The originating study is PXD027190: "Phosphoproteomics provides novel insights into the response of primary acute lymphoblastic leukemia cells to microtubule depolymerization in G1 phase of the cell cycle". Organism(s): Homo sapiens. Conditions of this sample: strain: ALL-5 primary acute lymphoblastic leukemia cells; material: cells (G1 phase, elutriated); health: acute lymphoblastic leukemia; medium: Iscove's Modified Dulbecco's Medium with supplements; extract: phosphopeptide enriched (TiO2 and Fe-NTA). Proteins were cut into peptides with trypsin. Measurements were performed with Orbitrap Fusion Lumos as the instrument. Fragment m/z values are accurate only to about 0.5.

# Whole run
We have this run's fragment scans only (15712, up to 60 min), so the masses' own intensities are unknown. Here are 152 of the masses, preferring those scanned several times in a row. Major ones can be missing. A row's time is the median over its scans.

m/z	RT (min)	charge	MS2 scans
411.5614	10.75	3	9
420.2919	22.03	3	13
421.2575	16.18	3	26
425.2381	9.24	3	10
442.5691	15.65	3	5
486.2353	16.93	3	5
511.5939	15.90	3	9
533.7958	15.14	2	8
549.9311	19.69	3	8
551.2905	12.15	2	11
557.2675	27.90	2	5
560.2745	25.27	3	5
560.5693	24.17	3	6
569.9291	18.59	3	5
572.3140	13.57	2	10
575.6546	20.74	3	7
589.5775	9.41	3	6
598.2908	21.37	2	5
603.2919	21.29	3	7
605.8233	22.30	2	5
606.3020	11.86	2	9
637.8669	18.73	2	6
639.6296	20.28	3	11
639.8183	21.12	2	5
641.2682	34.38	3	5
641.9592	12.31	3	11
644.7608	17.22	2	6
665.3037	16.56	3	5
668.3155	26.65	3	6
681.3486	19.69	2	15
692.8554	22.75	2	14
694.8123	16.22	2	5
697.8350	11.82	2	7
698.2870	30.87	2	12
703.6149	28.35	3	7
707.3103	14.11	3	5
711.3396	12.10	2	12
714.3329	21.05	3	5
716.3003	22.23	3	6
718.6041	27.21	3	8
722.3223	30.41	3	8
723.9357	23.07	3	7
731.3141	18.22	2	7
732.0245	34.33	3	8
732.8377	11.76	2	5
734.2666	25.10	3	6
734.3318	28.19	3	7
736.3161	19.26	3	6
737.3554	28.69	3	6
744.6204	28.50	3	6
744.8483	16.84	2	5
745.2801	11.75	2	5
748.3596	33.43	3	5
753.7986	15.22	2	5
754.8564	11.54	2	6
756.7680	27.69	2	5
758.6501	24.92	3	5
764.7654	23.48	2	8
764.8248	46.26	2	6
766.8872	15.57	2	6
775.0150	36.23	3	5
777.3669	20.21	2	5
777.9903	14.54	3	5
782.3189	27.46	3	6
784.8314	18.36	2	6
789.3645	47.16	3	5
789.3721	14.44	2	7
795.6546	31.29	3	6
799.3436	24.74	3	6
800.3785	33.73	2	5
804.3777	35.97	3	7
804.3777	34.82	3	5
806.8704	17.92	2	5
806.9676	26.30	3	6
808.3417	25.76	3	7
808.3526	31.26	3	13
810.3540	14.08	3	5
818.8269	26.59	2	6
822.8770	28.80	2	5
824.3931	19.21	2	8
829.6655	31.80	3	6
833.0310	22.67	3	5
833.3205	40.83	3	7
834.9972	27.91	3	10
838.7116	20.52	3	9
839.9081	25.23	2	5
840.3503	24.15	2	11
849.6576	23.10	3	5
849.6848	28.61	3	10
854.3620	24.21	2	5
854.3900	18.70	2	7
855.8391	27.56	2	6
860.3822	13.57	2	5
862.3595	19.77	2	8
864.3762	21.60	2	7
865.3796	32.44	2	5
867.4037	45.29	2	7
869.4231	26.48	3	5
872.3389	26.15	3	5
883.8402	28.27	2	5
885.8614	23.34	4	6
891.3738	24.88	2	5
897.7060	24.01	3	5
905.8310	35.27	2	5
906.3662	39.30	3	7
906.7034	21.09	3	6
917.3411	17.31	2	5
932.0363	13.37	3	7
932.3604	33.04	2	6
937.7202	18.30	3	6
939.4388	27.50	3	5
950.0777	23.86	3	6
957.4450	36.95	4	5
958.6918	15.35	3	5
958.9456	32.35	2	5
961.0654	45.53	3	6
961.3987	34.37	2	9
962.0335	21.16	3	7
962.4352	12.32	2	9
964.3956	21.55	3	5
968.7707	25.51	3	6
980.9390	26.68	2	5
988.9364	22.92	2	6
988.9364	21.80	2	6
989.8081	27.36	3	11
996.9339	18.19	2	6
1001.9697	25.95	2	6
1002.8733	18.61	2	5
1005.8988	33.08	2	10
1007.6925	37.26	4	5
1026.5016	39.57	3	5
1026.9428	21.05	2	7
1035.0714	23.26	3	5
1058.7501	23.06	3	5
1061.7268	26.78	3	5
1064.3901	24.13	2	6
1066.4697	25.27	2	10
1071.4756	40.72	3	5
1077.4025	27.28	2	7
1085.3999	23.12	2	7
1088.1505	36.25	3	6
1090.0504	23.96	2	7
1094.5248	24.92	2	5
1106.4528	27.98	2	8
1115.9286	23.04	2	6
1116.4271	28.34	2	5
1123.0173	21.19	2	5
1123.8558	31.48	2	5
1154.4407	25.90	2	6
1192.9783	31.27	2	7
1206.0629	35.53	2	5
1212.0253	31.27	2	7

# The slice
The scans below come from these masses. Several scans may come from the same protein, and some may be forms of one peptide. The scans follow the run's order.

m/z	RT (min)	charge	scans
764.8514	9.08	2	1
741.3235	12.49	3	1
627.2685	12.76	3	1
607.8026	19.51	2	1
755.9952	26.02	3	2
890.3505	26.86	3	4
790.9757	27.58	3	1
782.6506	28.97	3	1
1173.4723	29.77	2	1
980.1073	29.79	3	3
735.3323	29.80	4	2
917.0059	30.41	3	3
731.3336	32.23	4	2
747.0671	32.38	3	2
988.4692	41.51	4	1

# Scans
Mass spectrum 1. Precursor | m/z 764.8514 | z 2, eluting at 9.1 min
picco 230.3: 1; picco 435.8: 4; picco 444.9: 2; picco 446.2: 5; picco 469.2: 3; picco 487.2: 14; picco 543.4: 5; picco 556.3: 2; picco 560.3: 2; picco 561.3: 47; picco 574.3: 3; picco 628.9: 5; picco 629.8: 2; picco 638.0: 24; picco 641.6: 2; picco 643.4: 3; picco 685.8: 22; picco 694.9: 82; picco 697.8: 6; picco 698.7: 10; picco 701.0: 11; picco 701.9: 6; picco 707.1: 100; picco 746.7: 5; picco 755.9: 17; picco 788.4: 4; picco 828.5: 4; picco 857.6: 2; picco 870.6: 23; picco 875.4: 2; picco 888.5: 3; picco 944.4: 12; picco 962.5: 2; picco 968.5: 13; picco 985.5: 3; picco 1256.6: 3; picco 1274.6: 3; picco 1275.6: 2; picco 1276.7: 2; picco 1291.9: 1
Interpreted peaks: y4 (487.2), y8 (968.5), b2 (446.2), b3 (561.3), b5 (788.4), b6 (875.4), y4-H2O (469.2), y5-H3PO4 (556.3), y6-H3PO4 (643.4), y8-H3PO4 (870.6), y8-H3PO4^2 (435.8), y9-H3PO4 (985.5), b3-H2O (543.4), b7-H3PO4 (944.4), b10-H3PO4 (1256.6), b10-H3PO4^2 (628.9), prec-H2O^2 (755.9)
Peptide matches:
#1 (tmt)-SEDARSS(ph)PSQR - more likely than not, 80%
#2 (tmt)-SEDARSSPS(ph)QR - less likely, 15%

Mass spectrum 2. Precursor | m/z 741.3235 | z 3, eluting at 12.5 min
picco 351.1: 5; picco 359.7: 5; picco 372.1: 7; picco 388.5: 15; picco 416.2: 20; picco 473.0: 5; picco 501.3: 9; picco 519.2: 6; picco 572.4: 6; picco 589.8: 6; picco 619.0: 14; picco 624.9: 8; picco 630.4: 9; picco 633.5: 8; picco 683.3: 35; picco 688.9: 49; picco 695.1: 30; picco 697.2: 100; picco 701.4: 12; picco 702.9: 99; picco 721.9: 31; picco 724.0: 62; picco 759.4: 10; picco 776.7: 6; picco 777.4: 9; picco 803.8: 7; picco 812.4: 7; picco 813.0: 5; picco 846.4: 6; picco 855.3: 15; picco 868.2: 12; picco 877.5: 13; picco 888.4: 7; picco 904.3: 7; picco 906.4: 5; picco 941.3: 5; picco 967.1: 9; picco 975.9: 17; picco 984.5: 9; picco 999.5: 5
Interpreted peaks: b2 (416.2), b3 (572.4), b4 (701.4), b8^2 (619.0), b11^2 (812.4), b13^2 (941.3), y3-H3PO4 (372.1), y4-H3PO4 (501.3), y5-H3PO4 (630.4), y6-H3PO4 (759.4), y7-H3PO4 (888.4), b12-H2O^2 (868.2), b14-H3PO4^2 (975.9)
Peptide matches:
#1 (tmt)-ADRESRYEEEEEQS(ph)R - highly likely, 95%

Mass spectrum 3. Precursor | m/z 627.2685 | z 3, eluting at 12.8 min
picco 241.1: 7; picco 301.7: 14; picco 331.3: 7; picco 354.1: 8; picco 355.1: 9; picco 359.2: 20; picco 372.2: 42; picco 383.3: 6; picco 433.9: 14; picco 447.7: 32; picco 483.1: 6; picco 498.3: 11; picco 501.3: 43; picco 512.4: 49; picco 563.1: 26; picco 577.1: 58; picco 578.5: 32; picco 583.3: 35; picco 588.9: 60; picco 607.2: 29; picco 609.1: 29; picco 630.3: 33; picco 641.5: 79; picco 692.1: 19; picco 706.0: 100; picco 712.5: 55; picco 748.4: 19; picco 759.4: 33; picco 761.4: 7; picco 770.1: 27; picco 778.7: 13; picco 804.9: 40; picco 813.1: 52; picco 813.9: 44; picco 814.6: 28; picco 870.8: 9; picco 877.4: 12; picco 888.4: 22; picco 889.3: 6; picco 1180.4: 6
Compared with scan 2, this peptide measures about 342.16 Da lighter. Moved by the same mass, divided by the ion's charge: that scan's b4 to 359.2 (b1 here), b8^2 to 447.7 (b5^2 here), b11^2 to 641.5 (b8^2 here), b13^2 to 770.1 (b10^2 here).
Interpreted peaks: b1 (359.2), b3^2 (301.7), b4^2 (383.3), b5^2 (447.7), b6^2 (512.4), b7^2 (577.1), b8^2 (641.5), b9^2 (706.0), b10^2 (770.1), y3-H3PO4 (372.2), y4-H3PO4 (501.3), y5-H3PO4 (630.3), y7-H3PO4 (888.4), y9-H3PO4 (1180.4), y11-H3PO4^2 (712.5), b4-NH3 (748.4), b5-NH3 (877.4), a1 (331.3), y7-H3PO4 iso1 (889.3)
Peptide matches:
#1 (tmt)-ESRYEEEEEQS(ph)R - almost certain, 99%

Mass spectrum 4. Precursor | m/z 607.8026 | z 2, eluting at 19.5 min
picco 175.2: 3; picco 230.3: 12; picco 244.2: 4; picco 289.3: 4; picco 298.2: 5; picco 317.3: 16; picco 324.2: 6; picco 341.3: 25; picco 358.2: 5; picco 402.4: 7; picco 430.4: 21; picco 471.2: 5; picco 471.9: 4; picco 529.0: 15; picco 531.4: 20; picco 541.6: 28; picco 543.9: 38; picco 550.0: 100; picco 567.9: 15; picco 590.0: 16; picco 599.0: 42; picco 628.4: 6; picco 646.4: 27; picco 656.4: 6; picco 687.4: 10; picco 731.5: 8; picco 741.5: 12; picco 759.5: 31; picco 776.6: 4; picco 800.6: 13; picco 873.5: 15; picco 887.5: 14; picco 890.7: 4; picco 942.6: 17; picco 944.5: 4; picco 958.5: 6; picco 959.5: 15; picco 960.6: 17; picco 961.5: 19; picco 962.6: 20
Interpreted peaks: y1 (175.2), y5 (656.4), b1 (317.3), b2 (430.4), b4 (646.4), b5 (759.5), b6 (873.5), y2-H3PO4 (244.2), y2-H2O (324.2), y3-H3PO4 (358.2), y4-H3PO4 (471.2), y6-H3PO4 (687.4), y7-H3PO4 (800.6), b4-H2O (628.4), b5-H2O (741.5), b7-H3PO4 (942.6), a1 (289.3), a2 (402.4), a3 (531.4), a5 (731.5), prec-H2O^2 (599.0)
Peptide matches:
#1 (tmt)-SLESINS(ph)R - almost certain, 99%

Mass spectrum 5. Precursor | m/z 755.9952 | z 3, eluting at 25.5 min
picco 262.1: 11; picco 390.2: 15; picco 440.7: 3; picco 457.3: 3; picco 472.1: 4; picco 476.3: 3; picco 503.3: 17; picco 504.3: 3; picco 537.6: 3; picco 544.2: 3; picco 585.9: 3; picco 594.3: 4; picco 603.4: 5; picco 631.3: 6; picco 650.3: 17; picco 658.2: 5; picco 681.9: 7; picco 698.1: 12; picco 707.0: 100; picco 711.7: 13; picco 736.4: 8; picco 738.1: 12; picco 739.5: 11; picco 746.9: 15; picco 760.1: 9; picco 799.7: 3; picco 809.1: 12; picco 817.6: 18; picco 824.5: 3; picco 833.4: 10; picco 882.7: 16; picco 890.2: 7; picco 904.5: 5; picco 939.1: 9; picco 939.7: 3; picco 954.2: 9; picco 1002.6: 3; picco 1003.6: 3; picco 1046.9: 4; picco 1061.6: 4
Interpreted peaks: y2 (262.1), y3 (390.2), y4 (503.3), y5 (650.3), y11^2 (681.9), b2 (457.3), b3 (544.2), b4 (631.3), b7 (904.5), b13^2 (809.1), b14^2 (882.7), b15^2 (939.1), b10-H2O^2 (594.3), b13-H3PO4^2 (760.1), b14-H3PO4^2 (833.4), b16-H3PO4^2 (954.2), y4 iso1 (504.3)
Peptide matches:
#1 (tmt)-INSSGESGDES(ph)DEFLQSR - highly likely, 90%
#2 (tmt)-INSSGES(ph)GDESDEFLQSR - less likely, 5%

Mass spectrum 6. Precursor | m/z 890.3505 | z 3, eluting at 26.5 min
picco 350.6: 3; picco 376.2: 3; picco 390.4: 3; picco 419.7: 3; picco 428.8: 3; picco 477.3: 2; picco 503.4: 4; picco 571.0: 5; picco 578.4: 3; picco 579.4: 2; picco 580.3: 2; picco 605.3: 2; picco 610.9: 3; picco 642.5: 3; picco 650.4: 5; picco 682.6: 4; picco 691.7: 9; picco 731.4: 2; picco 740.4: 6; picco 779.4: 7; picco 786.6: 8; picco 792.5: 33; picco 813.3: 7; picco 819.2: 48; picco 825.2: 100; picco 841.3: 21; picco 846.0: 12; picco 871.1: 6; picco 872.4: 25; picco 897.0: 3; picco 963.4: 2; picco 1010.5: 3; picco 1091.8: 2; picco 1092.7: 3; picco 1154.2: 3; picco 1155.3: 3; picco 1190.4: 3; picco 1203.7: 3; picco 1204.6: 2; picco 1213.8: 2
Interpreted peaks: y4 (503.4), y5 (650.4), y6 (779.4), y9 (1190.4), b8^2 (571.0), b11^2 (740.4), b15^2 (1010.5), y8-H3PO4 (963.4), y9-H3PO4 (1092.7), b6-H3PO4^2 (428.8), b9-H3PO4^2 (605.3), b11-H3PO4^2 (691.7), b14-H3PO4^2 (897.0), b17-H3PO4^2 (1091.8)
Peptide matches:
#1 (tmt)-SRINSS(ph)GES(ph)GDES(ph)DEFLQSR - less likely, 35%
#2 (tmt)-SRINS(ph)SGES(ph)GDES(ph)DEFLQSR - less likely, 30%
#3 (tmt)-S(ph)RINSSGES(ph)GDES(ph)DEFLQSR - less likely, 15%
#4 (tmt)-SRINS(ph)S(ph)GESGDES(ph)DEFLQSR - less likely, 10%

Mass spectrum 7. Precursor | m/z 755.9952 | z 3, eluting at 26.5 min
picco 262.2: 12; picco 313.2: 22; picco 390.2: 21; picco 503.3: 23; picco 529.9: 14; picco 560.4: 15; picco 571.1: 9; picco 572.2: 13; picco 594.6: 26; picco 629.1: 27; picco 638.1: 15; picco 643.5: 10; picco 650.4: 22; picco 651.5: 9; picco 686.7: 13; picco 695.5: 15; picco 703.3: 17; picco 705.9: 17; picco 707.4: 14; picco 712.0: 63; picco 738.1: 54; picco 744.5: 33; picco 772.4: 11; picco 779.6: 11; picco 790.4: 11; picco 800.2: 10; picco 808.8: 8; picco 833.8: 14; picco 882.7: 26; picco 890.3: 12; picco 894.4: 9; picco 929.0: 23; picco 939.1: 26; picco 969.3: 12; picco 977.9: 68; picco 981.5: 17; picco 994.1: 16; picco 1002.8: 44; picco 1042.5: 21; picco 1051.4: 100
Interpreted peaks: y2 (262.2), y3 (390.2), y4 (503.3), y5 (650.4), y6 (779.6), y7 (894.4), y8 (981.5), b10^2 (643.5), b11^2 (686.7), b12^2 (744.5), b13^2 (808.8), b14^2 (882.7), b15^2 (939.1), b16^2 (1002.8), b9-H3PO4^2 (529.9), b10-H3PO4^2 (594.6), b11-H3PO4^2 (638.1), b12-H3PO4^2 (695.5), b14-H3PO4^2 (833.8), b15-H3PO4^2 (890.3), b16-H2O^2 (994.1), y5 iso1 (651.5)
Peptide matches:
#1 (tmt)-INSSGES(ph)GDESDEFLQSR - less likely, 35%
#2 (tmt)-INS(ph)SGESGDESDEFLQSR - less likely, 25%
#3 (tmt)-INSS(ph)GESGDESDEFLQSR - less likely, 25%

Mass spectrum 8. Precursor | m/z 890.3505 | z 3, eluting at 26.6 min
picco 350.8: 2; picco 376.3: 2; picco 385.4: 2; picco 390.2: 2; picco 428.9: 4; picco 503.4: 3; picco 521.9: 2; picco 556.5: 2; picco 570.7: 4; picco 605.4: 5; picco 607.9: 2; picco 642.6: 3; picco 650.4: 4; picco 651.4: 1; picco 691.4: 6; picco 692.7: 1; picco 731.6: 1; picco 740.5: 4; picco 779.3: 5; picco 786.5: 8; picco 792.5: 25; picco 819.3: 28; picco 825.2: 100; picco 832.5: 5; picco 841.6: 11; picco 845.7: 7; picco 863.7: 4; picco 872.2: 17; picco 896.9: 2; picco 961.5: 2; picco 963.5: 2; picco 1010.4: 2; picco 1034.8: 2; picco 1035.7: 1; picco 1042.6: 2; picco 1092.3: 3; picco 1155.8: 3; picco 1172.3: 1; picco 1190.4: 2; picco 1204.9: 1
Interpreted peaks: y4 (503.4), y5 (650.4), y6 (779.3), y9 (1190.4), b8^2 (570.7), b11^2 (740.5), y8-H3PO4 (963.5), y9-H3PO4 (1092.3), b5-H3PO4^2 (385.4), b6-H3PO4^2 (428.9), b8-H3PO4 (1042.6), b9-H3PO4^2 (605.4), b11-H3PO4^2 (691.4), b14-H3PO4^2 (896.9), b15-H3PO4^2 (961.5), b16-H3PO4^2 (1034.8), b18-H3PO4^2 (1155.8), y5 iso1 (651.4)
Peptide matches:
#1 (tmt)-S(ph)RINSSGES(ph)GDES(ph)DEFLQSR - about even, 50%
#2 (tmt)-SRINS(ph)SGES(ph)GDES(ph)DEFLQSR - less likely, 30%
#3 (tmt)-SRINSS(ph)GES(ph)GDES(ph)DEFLQSR - less likely, 20%

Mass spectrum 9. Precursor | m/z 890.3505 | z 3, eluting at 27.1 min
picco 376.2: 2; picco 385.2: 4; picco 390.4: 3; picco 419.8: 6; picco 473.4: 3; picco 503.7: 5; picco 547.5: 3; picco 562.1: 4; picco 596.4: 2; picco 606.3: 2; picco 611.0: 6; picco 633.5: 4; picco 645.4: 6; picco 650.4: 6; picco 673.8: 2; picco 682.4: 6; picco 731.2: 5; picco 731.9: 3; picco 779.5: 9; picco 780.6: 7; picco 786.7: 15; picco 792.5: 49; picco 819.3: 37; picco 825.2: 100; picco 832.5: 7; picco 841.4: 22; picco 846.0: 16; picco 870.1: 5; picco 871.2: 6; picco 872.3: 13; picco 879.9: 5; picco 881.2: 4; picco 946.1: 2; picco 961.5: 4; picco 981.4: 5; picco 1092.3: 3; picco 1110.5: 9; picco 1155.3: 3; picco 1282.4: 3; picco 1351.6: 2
Interpreted peaks: y5 (650.4), y6 (779.5), y8 (981.4), y9 (1110.5), y11 (1282.4), b2 (473.4), b8^2 (611.0), b14^2 (946.1), y12-H3PO4 (1351.6), b4-H2O (682.4), b5-H3PO4^2 (385.2), b8-H3PO4^2 (562.1), b9-H3PO4^2 (645.4), b10-H3PO4^2 (673.8), b11-H3PO4^2 (731.2), b15-H3PO4^2 (961.5), b18-H3PO4^2 (1155.3)
Peptide matches:
#1 (tmt)-SRINS(ph)S(ph)GES(ph)GDESDEFLQSR - about even, 55%
#2 (tmt)-S(ph)RINSS(ph)GES(ph)GDESDEFLQSR - less likely, 35%
#3 (tmt)-S(ph)RINS(ph)SGES(ph)GDESDEFLQSR - less likely, 5%

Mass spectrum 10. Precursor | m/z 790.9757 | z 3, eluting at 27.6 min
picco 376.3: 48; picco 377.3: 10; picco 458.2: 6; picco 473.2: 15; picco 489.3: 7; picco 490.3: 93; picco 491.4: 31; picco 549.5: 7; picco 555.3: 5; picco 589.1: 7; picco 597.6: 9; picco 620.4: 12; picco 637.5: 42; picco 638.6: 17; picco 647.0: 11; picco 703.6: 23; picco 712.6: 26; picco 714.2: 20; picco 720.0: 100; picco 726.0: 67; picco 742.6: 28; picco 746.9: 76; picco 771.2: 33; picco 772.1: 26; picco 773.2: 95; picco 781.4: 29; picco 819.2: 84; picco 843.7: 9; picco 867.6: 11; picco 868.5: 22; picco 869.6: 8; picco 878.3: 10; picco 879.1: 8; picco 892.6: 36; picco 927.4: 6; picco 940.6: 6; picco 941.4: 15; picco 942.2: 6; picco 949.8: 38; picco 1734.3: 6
Interpreted peaks: y1 (376.3), y2 (490.3), y3 (637.5), y5 (867.6), y7^2 (549.5), b2 (458.2), b12 (1734.3), b13^2 (941.4), y2-NH3 (473.2), y3-NH3 (620.4), b8-H3PO4^2 (589.1), b10-H3PO4^2 (703.6), b12-H3PO4^2 (819.2), b13-H3PO4^2 (892.6), b14-H3PO4^2 (949.8), y1 iso1 (377.3), y2 iso1 (491.4), y3 iso1 (638.6)
Peptide matches:
#1 (tmt)-VEM(ox)YS(ph)GS(ph)DDDDDFNK(tmt) - about even, 60%
#2 (tmt)-VEM(ox)Y(ph)SGS(ph)DDDDDFNK(tmt) - less likely, 20%
#3 (tmt)-VEM(ox)Y(ph)S(ph)GSDDDDDFNK(tmt) - less likely, 20%

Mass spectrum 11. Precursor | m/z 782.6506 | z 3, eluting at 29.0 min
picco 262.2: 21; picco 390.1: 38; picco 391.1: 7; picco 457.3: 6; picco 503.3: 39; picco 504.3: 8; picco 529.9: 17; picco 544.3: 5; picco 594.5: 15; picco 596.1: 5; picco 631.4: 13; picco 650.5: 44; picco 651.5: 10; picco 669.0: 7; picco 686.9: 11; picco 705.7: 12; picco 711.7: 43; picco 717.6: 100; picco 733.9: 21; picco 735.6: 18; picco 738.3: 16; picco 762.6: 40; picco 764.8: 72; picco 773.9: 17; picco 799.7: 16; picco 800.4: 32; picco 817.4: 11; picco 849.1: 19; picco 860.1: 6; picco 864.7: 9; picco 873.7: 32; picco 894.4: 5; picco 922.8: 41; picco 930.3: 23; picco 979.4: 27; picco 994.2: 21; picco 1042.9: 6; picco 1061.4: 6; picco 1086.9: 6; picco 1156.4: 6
Relative to scan 5, the neutral mass is about 79.97 Da heavier. The peaks in common include scan 5's b2, b3, b4, y2, y3, y4 and y5. Moved by the same mass, divided by the ion's charge: that scan's b13^2 to 849.1, b14^2 to 922.8.
Interpreted peaks: y2 (262.2), y3 (390.1), y4 (503.3), y5 (650.5), y7 (894.4), y8 (1061.4), y9^2 (596.1), b2 (457.3), b3 (544.3), b4 (631.4), b6 (817.4), b9 (1156.4), b13^2 (849.1), b14^2 (922.8), b16^2 (1042.9), b9-H3PO4^2 (529.9), b10-H3PO4^2 (594.5), b12-H3PO4^2 (735.6), b13-H3PO4^2 (799.7), b14-H3PO4^2 (873.7), b15-H3PO4^2 (930.3), b16-H3PO4^2 (994.2), y3 iso1 (391.1), y4 iso1 (504.3), y5 iso1 (651.5)
Peptide matches:
#1 (tmt)-INSSGES(ph)GDES(ph)DEFLQSR - highly likely, 95%

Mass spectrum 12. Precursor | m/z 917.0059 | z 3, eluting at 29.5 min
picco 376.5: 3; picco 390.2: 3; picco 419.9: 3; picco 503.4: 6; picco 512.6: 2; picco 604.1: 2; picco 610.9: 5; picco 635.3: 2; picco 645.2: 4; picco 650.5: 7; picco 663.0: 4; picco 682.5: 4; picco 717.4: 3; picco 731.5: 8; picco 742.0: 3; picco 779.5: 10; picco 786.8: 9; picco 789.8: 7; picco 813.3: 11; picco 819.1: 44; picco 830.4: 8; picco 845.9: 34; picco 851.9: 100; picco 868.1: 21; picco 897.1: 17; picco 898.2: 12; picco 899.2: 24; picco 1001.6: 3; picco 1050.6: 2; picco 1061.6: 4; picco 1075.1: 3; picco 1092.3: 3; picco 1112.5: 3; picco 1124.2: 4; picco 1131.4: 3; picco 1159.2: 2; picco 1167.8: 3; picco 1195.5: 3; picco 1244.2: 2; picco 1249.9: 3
Interpreted peaks: y3 (390.2), y4 (503.4), y5 (650.5), y6 (779.5), y8 (1061.6), b8^2 (610.9), b15^2 (1050.6), b16^2 (1124.2), b11-H3PO4^2 (731.5), b15-H3PO4^2 (1001.6), b16-H3PO4^2 (1075.1), b17-H3PO4^2 (1131.4), b18-H3PO4^2 (1195.5)
Peptide matches:
#1 (tmt)-SRINS(ph)S(ph)GES(ph)GDES(ph)DEFLQSR - less likely, 30%
#2 (tmt)-S(ph)RINSS(ph)GES(ph)GDES(ph)DEFLQSR - less likely, 25%
#3 (tmt)-S(ph)RINS(ph)SGES(ph)GDES(ph)DEFLQSR - less likely, 25%
#4 (tmt)-S(ph)RINS(ph)S(ph)GESGDES(ph)DEFLQSR - less likely, 5%

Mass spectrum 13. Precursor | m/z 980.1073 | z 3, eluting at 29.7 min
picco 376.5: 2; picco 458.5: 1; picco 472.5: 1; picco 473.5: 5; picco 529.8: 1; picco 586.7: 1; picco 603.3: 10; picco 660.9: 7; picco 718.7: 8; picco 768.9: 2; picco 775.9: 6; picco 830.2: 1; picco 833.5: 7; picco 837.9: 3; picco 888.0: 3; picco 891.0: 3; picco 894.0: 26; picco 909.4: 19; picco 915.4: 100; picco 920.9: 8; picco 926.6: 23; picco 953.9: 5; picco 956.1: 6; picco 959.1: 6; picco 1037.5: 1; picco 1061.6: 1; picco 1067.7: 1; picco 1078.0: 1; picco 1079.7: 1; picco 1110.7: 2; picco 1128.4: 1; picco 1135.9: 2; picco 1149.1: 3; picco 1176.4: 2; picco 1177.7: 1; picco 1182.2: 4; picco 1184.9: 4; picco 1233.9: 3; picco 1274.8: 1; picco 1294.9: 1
Interpreted peaks: y2 (473.5), y6^2 (603.3), y9^2 (775.9), y4-NH3 (926.6), y13-H3PO4^2 (953.9), b8-H3PO4 (1176.4), b16-H3PO4^2 (1184.9)
Peptide matches:
#1 (tmt)-VEM(ox)YS(ph)GS(ph)DDDDDFNK(tmt)LPK(tmt) - more likely than not, 75%
#2 (tmt)-VEM(ox)Y(ph)SGS(ph)DDDDDFNK(tmt)LPK(tmt) - less likely, 10%
#3 (tmt)-VEM(ox)Y(ph)S(ph)GSDDDDDFNK(tmt)LPK(tmt) - less likely, 10%

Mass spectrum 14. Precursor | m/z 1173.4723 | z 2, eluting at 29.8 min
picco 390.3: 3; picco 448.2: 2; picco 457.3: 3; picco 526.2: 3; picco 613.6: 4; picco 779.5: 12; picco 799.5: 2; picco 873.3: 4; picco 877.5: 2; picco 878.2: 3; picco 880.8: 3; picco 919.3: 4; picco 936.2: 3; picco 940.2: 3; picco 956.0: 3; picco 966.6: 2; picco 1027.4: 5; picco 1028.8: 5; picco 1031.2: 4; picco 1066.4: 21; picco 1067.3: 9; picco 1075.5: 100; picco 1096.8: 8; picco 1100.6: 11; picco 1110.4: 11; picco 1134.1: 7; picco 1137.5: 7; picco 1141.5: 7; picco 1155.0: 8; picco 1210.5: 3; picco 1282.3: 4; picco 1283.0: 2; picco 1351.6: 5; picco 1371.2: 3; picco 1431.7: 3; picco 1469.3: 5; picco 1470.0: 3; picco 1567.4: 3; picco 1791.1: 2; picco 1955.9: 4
Interpreted peaks: y3 (390.3), y6 (779.5), y9 (1110.4), y11 (1282.3), b2 (457.3), b12 (1567.4), y7-NH3 (877.5), y12-H3PO4 (1351.6), y16-H2O^2 (936.2), b3-H3PO4 (526.2), b6-H3PO4 (799.5), b12-H3PO4 (1469.3)
Peptide matches:
#1 (tmt)-INS(ph)SGES(ph)GDESDEFLQSR - more likely than not, 65%
#2 (tmt)-INSS(ph)GES(ph)GDESDEFLQSR - less likely, 20%

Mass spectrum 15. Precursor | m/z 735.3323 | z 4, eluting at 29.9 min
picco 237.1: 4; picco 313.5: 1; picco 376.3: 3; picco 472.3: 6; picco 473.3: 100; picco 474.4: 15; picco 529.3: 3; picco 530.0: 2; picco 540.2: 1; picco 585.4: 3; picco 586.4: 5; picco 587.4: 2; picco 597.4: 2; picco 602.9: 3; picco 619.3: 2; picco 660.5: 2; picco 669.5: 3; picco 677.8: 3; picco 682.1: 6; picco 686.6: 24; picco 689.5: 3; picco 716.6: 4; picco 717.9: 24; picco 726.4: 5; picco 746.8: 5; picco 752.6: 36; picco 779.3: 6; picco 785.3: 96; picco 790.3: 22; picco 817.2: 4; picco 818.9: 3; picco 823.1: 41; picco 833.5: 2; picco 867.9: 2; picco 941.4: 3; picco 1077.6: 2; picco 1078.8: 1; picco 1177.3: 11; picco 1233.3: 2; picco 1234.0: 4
Interpreted peaks: y1 (376.3), y2 (473.3), y2^2 (237.1), y3 (586.4), y4^2 (472.3), y5^2 (529.3), y6^2 (602.9), y7^2 (660.5), y8^2 (717.9), b10^2 (752.6), b13^2 (941.4), b15^2 (1177.3), b9-H2O^2 (686.6), b12-H3PO4^2 (818.9), y2 iso1 (474.4)
Peptide matches:
#1 (tmt)-VEM(ox)YS(ph)GS(ph)DDDDDFNK(tmt)LPK(tmt) - about even, 50%
#2 (tmt)-VEM(ox)Y(ph)SGS(ph)DDDDDFNK(tmt)LPK(tmt) - less likely, 20%
#3 (tmt)-VEM(ox)Y(ph)S(ph)GSDDDDDFNK(tmt)LPK(tmt) - less likely, 15%

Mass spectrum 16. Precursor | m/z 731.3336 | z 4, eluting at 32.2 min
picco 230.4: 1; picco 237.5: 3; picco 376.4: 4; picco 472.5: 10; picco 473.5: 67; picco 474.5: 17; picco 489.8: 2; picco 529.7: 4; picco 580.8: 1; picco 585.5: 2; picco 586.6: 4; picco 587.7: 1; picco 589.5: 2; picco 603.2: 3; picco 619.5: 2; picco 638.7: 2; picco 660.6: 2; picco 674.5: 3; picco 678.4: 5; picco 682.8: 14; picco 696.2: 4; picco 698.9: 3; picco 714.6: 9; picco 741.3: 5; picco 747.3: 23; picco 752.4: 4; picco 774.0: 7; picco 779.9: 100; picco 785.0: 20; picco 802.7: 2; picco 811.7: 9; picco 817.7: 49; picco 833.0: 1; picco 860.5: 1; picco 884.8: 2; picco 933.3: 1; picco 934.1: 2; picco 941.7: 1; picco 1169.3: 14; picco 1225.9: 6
Interpreted peaks: y1 (376.4), y2 (473.5), y2^2 (237.5), y3 (586.6), y4^2 (472.5), y5^2 (529.7), y6^2 (603.2), b4 (752.4), b15^2 (1169.3), b9-H2O^2 (678.4), b10-H3PO4^2 (696.2), y2 iso1 (474.5), y3 iso1 (587.7)
Peptide matches:
#1 (tmt)-VEMYS(ph)GS(ph)DDDDDFNK(tmt)LPK(tmt) - highly likely, 85%
#2 (tmt)-VEMY(ph)S(ph)GSDDDDDFNK(tmt)LPK(tmt) - less likely, 5%

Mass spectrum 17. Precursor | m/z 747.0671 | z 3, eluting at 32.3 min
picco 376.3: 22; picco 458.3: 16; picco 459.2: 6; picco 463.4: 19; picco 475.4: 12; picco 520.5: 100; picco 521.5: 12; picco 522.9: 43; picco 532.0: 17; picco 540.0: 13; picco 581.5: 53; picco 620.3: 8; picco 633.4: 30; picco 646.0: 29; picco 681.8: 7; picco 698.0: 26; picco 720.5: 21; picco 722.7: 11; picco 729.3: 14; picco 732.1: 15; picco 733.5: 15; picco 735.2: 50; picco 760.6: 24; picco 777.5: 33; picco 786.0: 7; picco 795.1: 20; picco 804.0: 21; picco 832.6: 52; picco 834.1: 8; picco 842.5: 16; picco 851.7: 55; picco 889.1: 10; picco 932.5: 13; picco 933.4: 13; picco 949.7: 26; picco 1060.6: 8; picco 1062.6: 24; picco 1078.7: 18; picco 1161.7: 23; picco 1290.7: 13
Interpreted peaks: y1 (376.3), y2 (733.5), y6 (1161.7), y6^2 (581.5), y7 (1290.7), y7^2 (646.0), y8^2 (729.3), y9^2 (786.0), b5^2 (475.4), b6^2 (540.0), y8-H2O^2 (720.5), b6-H2O (1060.6)
Peptide matches:
#1 (tmt)-EYFLS(ph)EIDEAK(tmt)K(tmt) - about even, 60%
#2 (tmt)-EY(ph)FLSEIDEAK(tmt)K(tmt) - less likely, 30%
#3 (tmt)-GADFLVTEVENGGSLGSK(tmt) at M+1 - less likely, 5%

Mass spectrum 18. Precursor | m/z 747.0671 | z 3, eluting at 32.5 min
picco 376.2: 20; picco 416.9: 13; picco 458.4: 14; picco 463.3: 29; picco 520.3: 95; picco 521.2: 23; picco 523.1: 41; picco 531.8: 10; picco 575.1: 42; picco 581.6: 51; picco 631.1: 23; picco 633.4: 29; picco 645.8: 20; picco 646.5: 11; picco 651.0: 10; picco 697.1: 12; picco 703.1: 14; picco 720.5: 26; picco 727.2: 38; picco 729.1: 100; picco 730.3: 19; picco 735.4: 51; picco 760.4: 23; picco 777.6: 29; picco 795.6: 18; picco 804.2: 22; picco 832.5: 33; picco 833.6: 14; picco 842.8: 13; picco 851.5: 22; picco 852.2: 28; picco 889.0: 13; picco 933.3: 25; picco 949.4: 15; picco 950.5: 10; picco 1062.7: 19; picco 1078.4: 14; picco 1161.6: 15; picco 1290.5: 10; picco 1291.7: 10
Interpreted peaks: y1 (376.2), y2 (463.3), y3 (520.3), y4 (633.4), y5 (720.5), y6 (777.6), b6 (832.5), b6^2 (416.9), b8 (1062.7), b8^2 (531.8), b9 (1161.6), b9^2 (581.6), b10^2 (645.8), b11^2 (703.1), y3 iso1 (521.2), b6 iso1 (833.6)
Peptide matches:
#1 (tmt)-GADFLVTEVENGGSLGSK(tmt) at M+1 - highly likely, 90%
#2 (tmt)-EYFLS(ph)EIDEAK(tmt)K(tmt) - less likely, 5%

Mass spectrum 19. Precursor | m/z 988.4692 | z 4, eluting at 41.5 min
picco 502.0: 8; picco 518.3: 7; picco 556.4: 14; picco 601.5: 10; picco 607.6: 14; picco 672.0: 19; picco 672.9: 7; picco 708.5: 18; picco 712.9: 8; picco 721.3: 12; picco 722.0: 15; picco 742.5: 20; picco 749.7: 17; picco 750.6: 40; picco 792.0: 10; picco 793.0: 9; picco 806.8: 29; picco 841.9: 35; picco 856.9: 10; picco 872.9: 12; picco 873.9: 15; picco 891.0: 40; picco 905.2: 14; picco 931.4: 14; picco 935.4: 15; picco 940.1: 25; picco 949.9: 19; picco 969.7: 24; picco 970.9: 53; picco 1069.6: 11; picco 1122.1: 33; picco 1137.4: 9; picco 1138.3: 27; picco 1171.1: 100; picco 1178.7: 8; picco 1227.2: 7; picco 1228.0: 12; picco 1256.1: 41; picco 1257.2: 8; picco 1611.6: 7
Interpreted peaks: y4 (518.3), y13^2 (708.5), y14^2 (792.0), y16^2 (905.2), y20^2 (1122.1), y22^2 (1227.2), b3 (556.4), b5 (742.5), b6 (841.9), b7 (969.7), b9^2 (607.6), b10^2 (672.0)
Peptide matches:
#1 (tmt)-QVVSVVQDEEVGLPFEASPES(ph)PPPAS(ph)PDGVTEIR - about even, 60%
#2 (tmt)-QVVSVVQDEEVGLPFEAS(ph)PESPPPAS(ph)PDGVTEIR - less likely, 20%

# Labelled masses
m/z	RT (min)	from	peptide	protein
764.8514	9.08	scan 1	(tmt)-SEDARSS(ph)PSQR (site uncertain)	MCM4
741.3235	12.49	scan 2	(tmt)-ADRESRYEEEEEQS(ph)R	SUPT16H
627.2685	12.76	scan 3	(tmt)-ESRYEEEEEQS(ph)R	SUPT16H
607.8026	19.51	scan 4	(tmt)-SLESINS(ph)R	RPL30
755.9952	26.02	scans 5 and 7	(tmt)-INSSGESGDES(ph)DEFLQSR (site uncertain)	EIF5B
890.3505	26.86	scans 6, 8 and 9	(tmt)-SRINS(ph)S(ph)GES(ph)GDESDEFLQSR (site uncertain)	EIF5B
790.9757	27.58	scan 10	(tmt)-VEM(ox)YS(ph)GS(ph)DDDDDFNK(tmt) (site uncertain)	EIF5B
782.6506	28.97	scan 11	(tmt)-INSSGES(ph)GDES(ph)DEFLQSR	EIF5B
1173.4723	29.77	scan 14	(tmt)-INS(ph)SGES(ph)GDESDEFLQSR (site uncertain)	EIF5B
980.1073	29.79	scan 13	(tmt)-VEM(ox)YS(ph)GS(ph)DDDDDFNK(tmt)LPK(tmt) (site uncertain)	EIF5B
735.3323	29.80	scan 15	(tmt)-VEM(ox)YS(ph)GS(ph)DDDDDFNK(tmt)LPK(tmt) (site uncertain)	EIF5B
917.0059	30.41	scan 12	(tmt)-SRINS(ph)S(ph)GES(ph)GDES(ph)DEFLQSR (site uncertain)	EIF5B
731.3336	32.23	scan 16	(tmt)-VEMYS(ph)GS(ph)DDDDDFNK(tmt)LPK(tmt) (site uncertain)	EIF5B
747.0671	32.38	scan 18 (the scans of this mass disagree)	(tmt)-GADFLVTEVENGGSLGSK(tmt) at M+1	-
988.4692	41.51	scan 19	(tmt)-QVVSVVQDEEVGLPFEASPES(ph)PPPAS(ph)PDGVTEIR (uncertain)	NIBAN2, if the peptide is right

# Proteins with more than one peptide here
- Scans 2 and 3: 2 peptides of FACT complex subunit SPT16 (SUPT16H, Q9Y5B9). These scans cover residues 1000-1014 of its 1047 residues.
- Scans 5, 6, 7, 8, 9, 10, 11, 12, 13, 14, 15 and 16: 4 peptides of Eukaryotic translation initiation factor 5B (EIF5B, O60841). These scans cover residues 131-148 and 178-197 of its 1220 residues.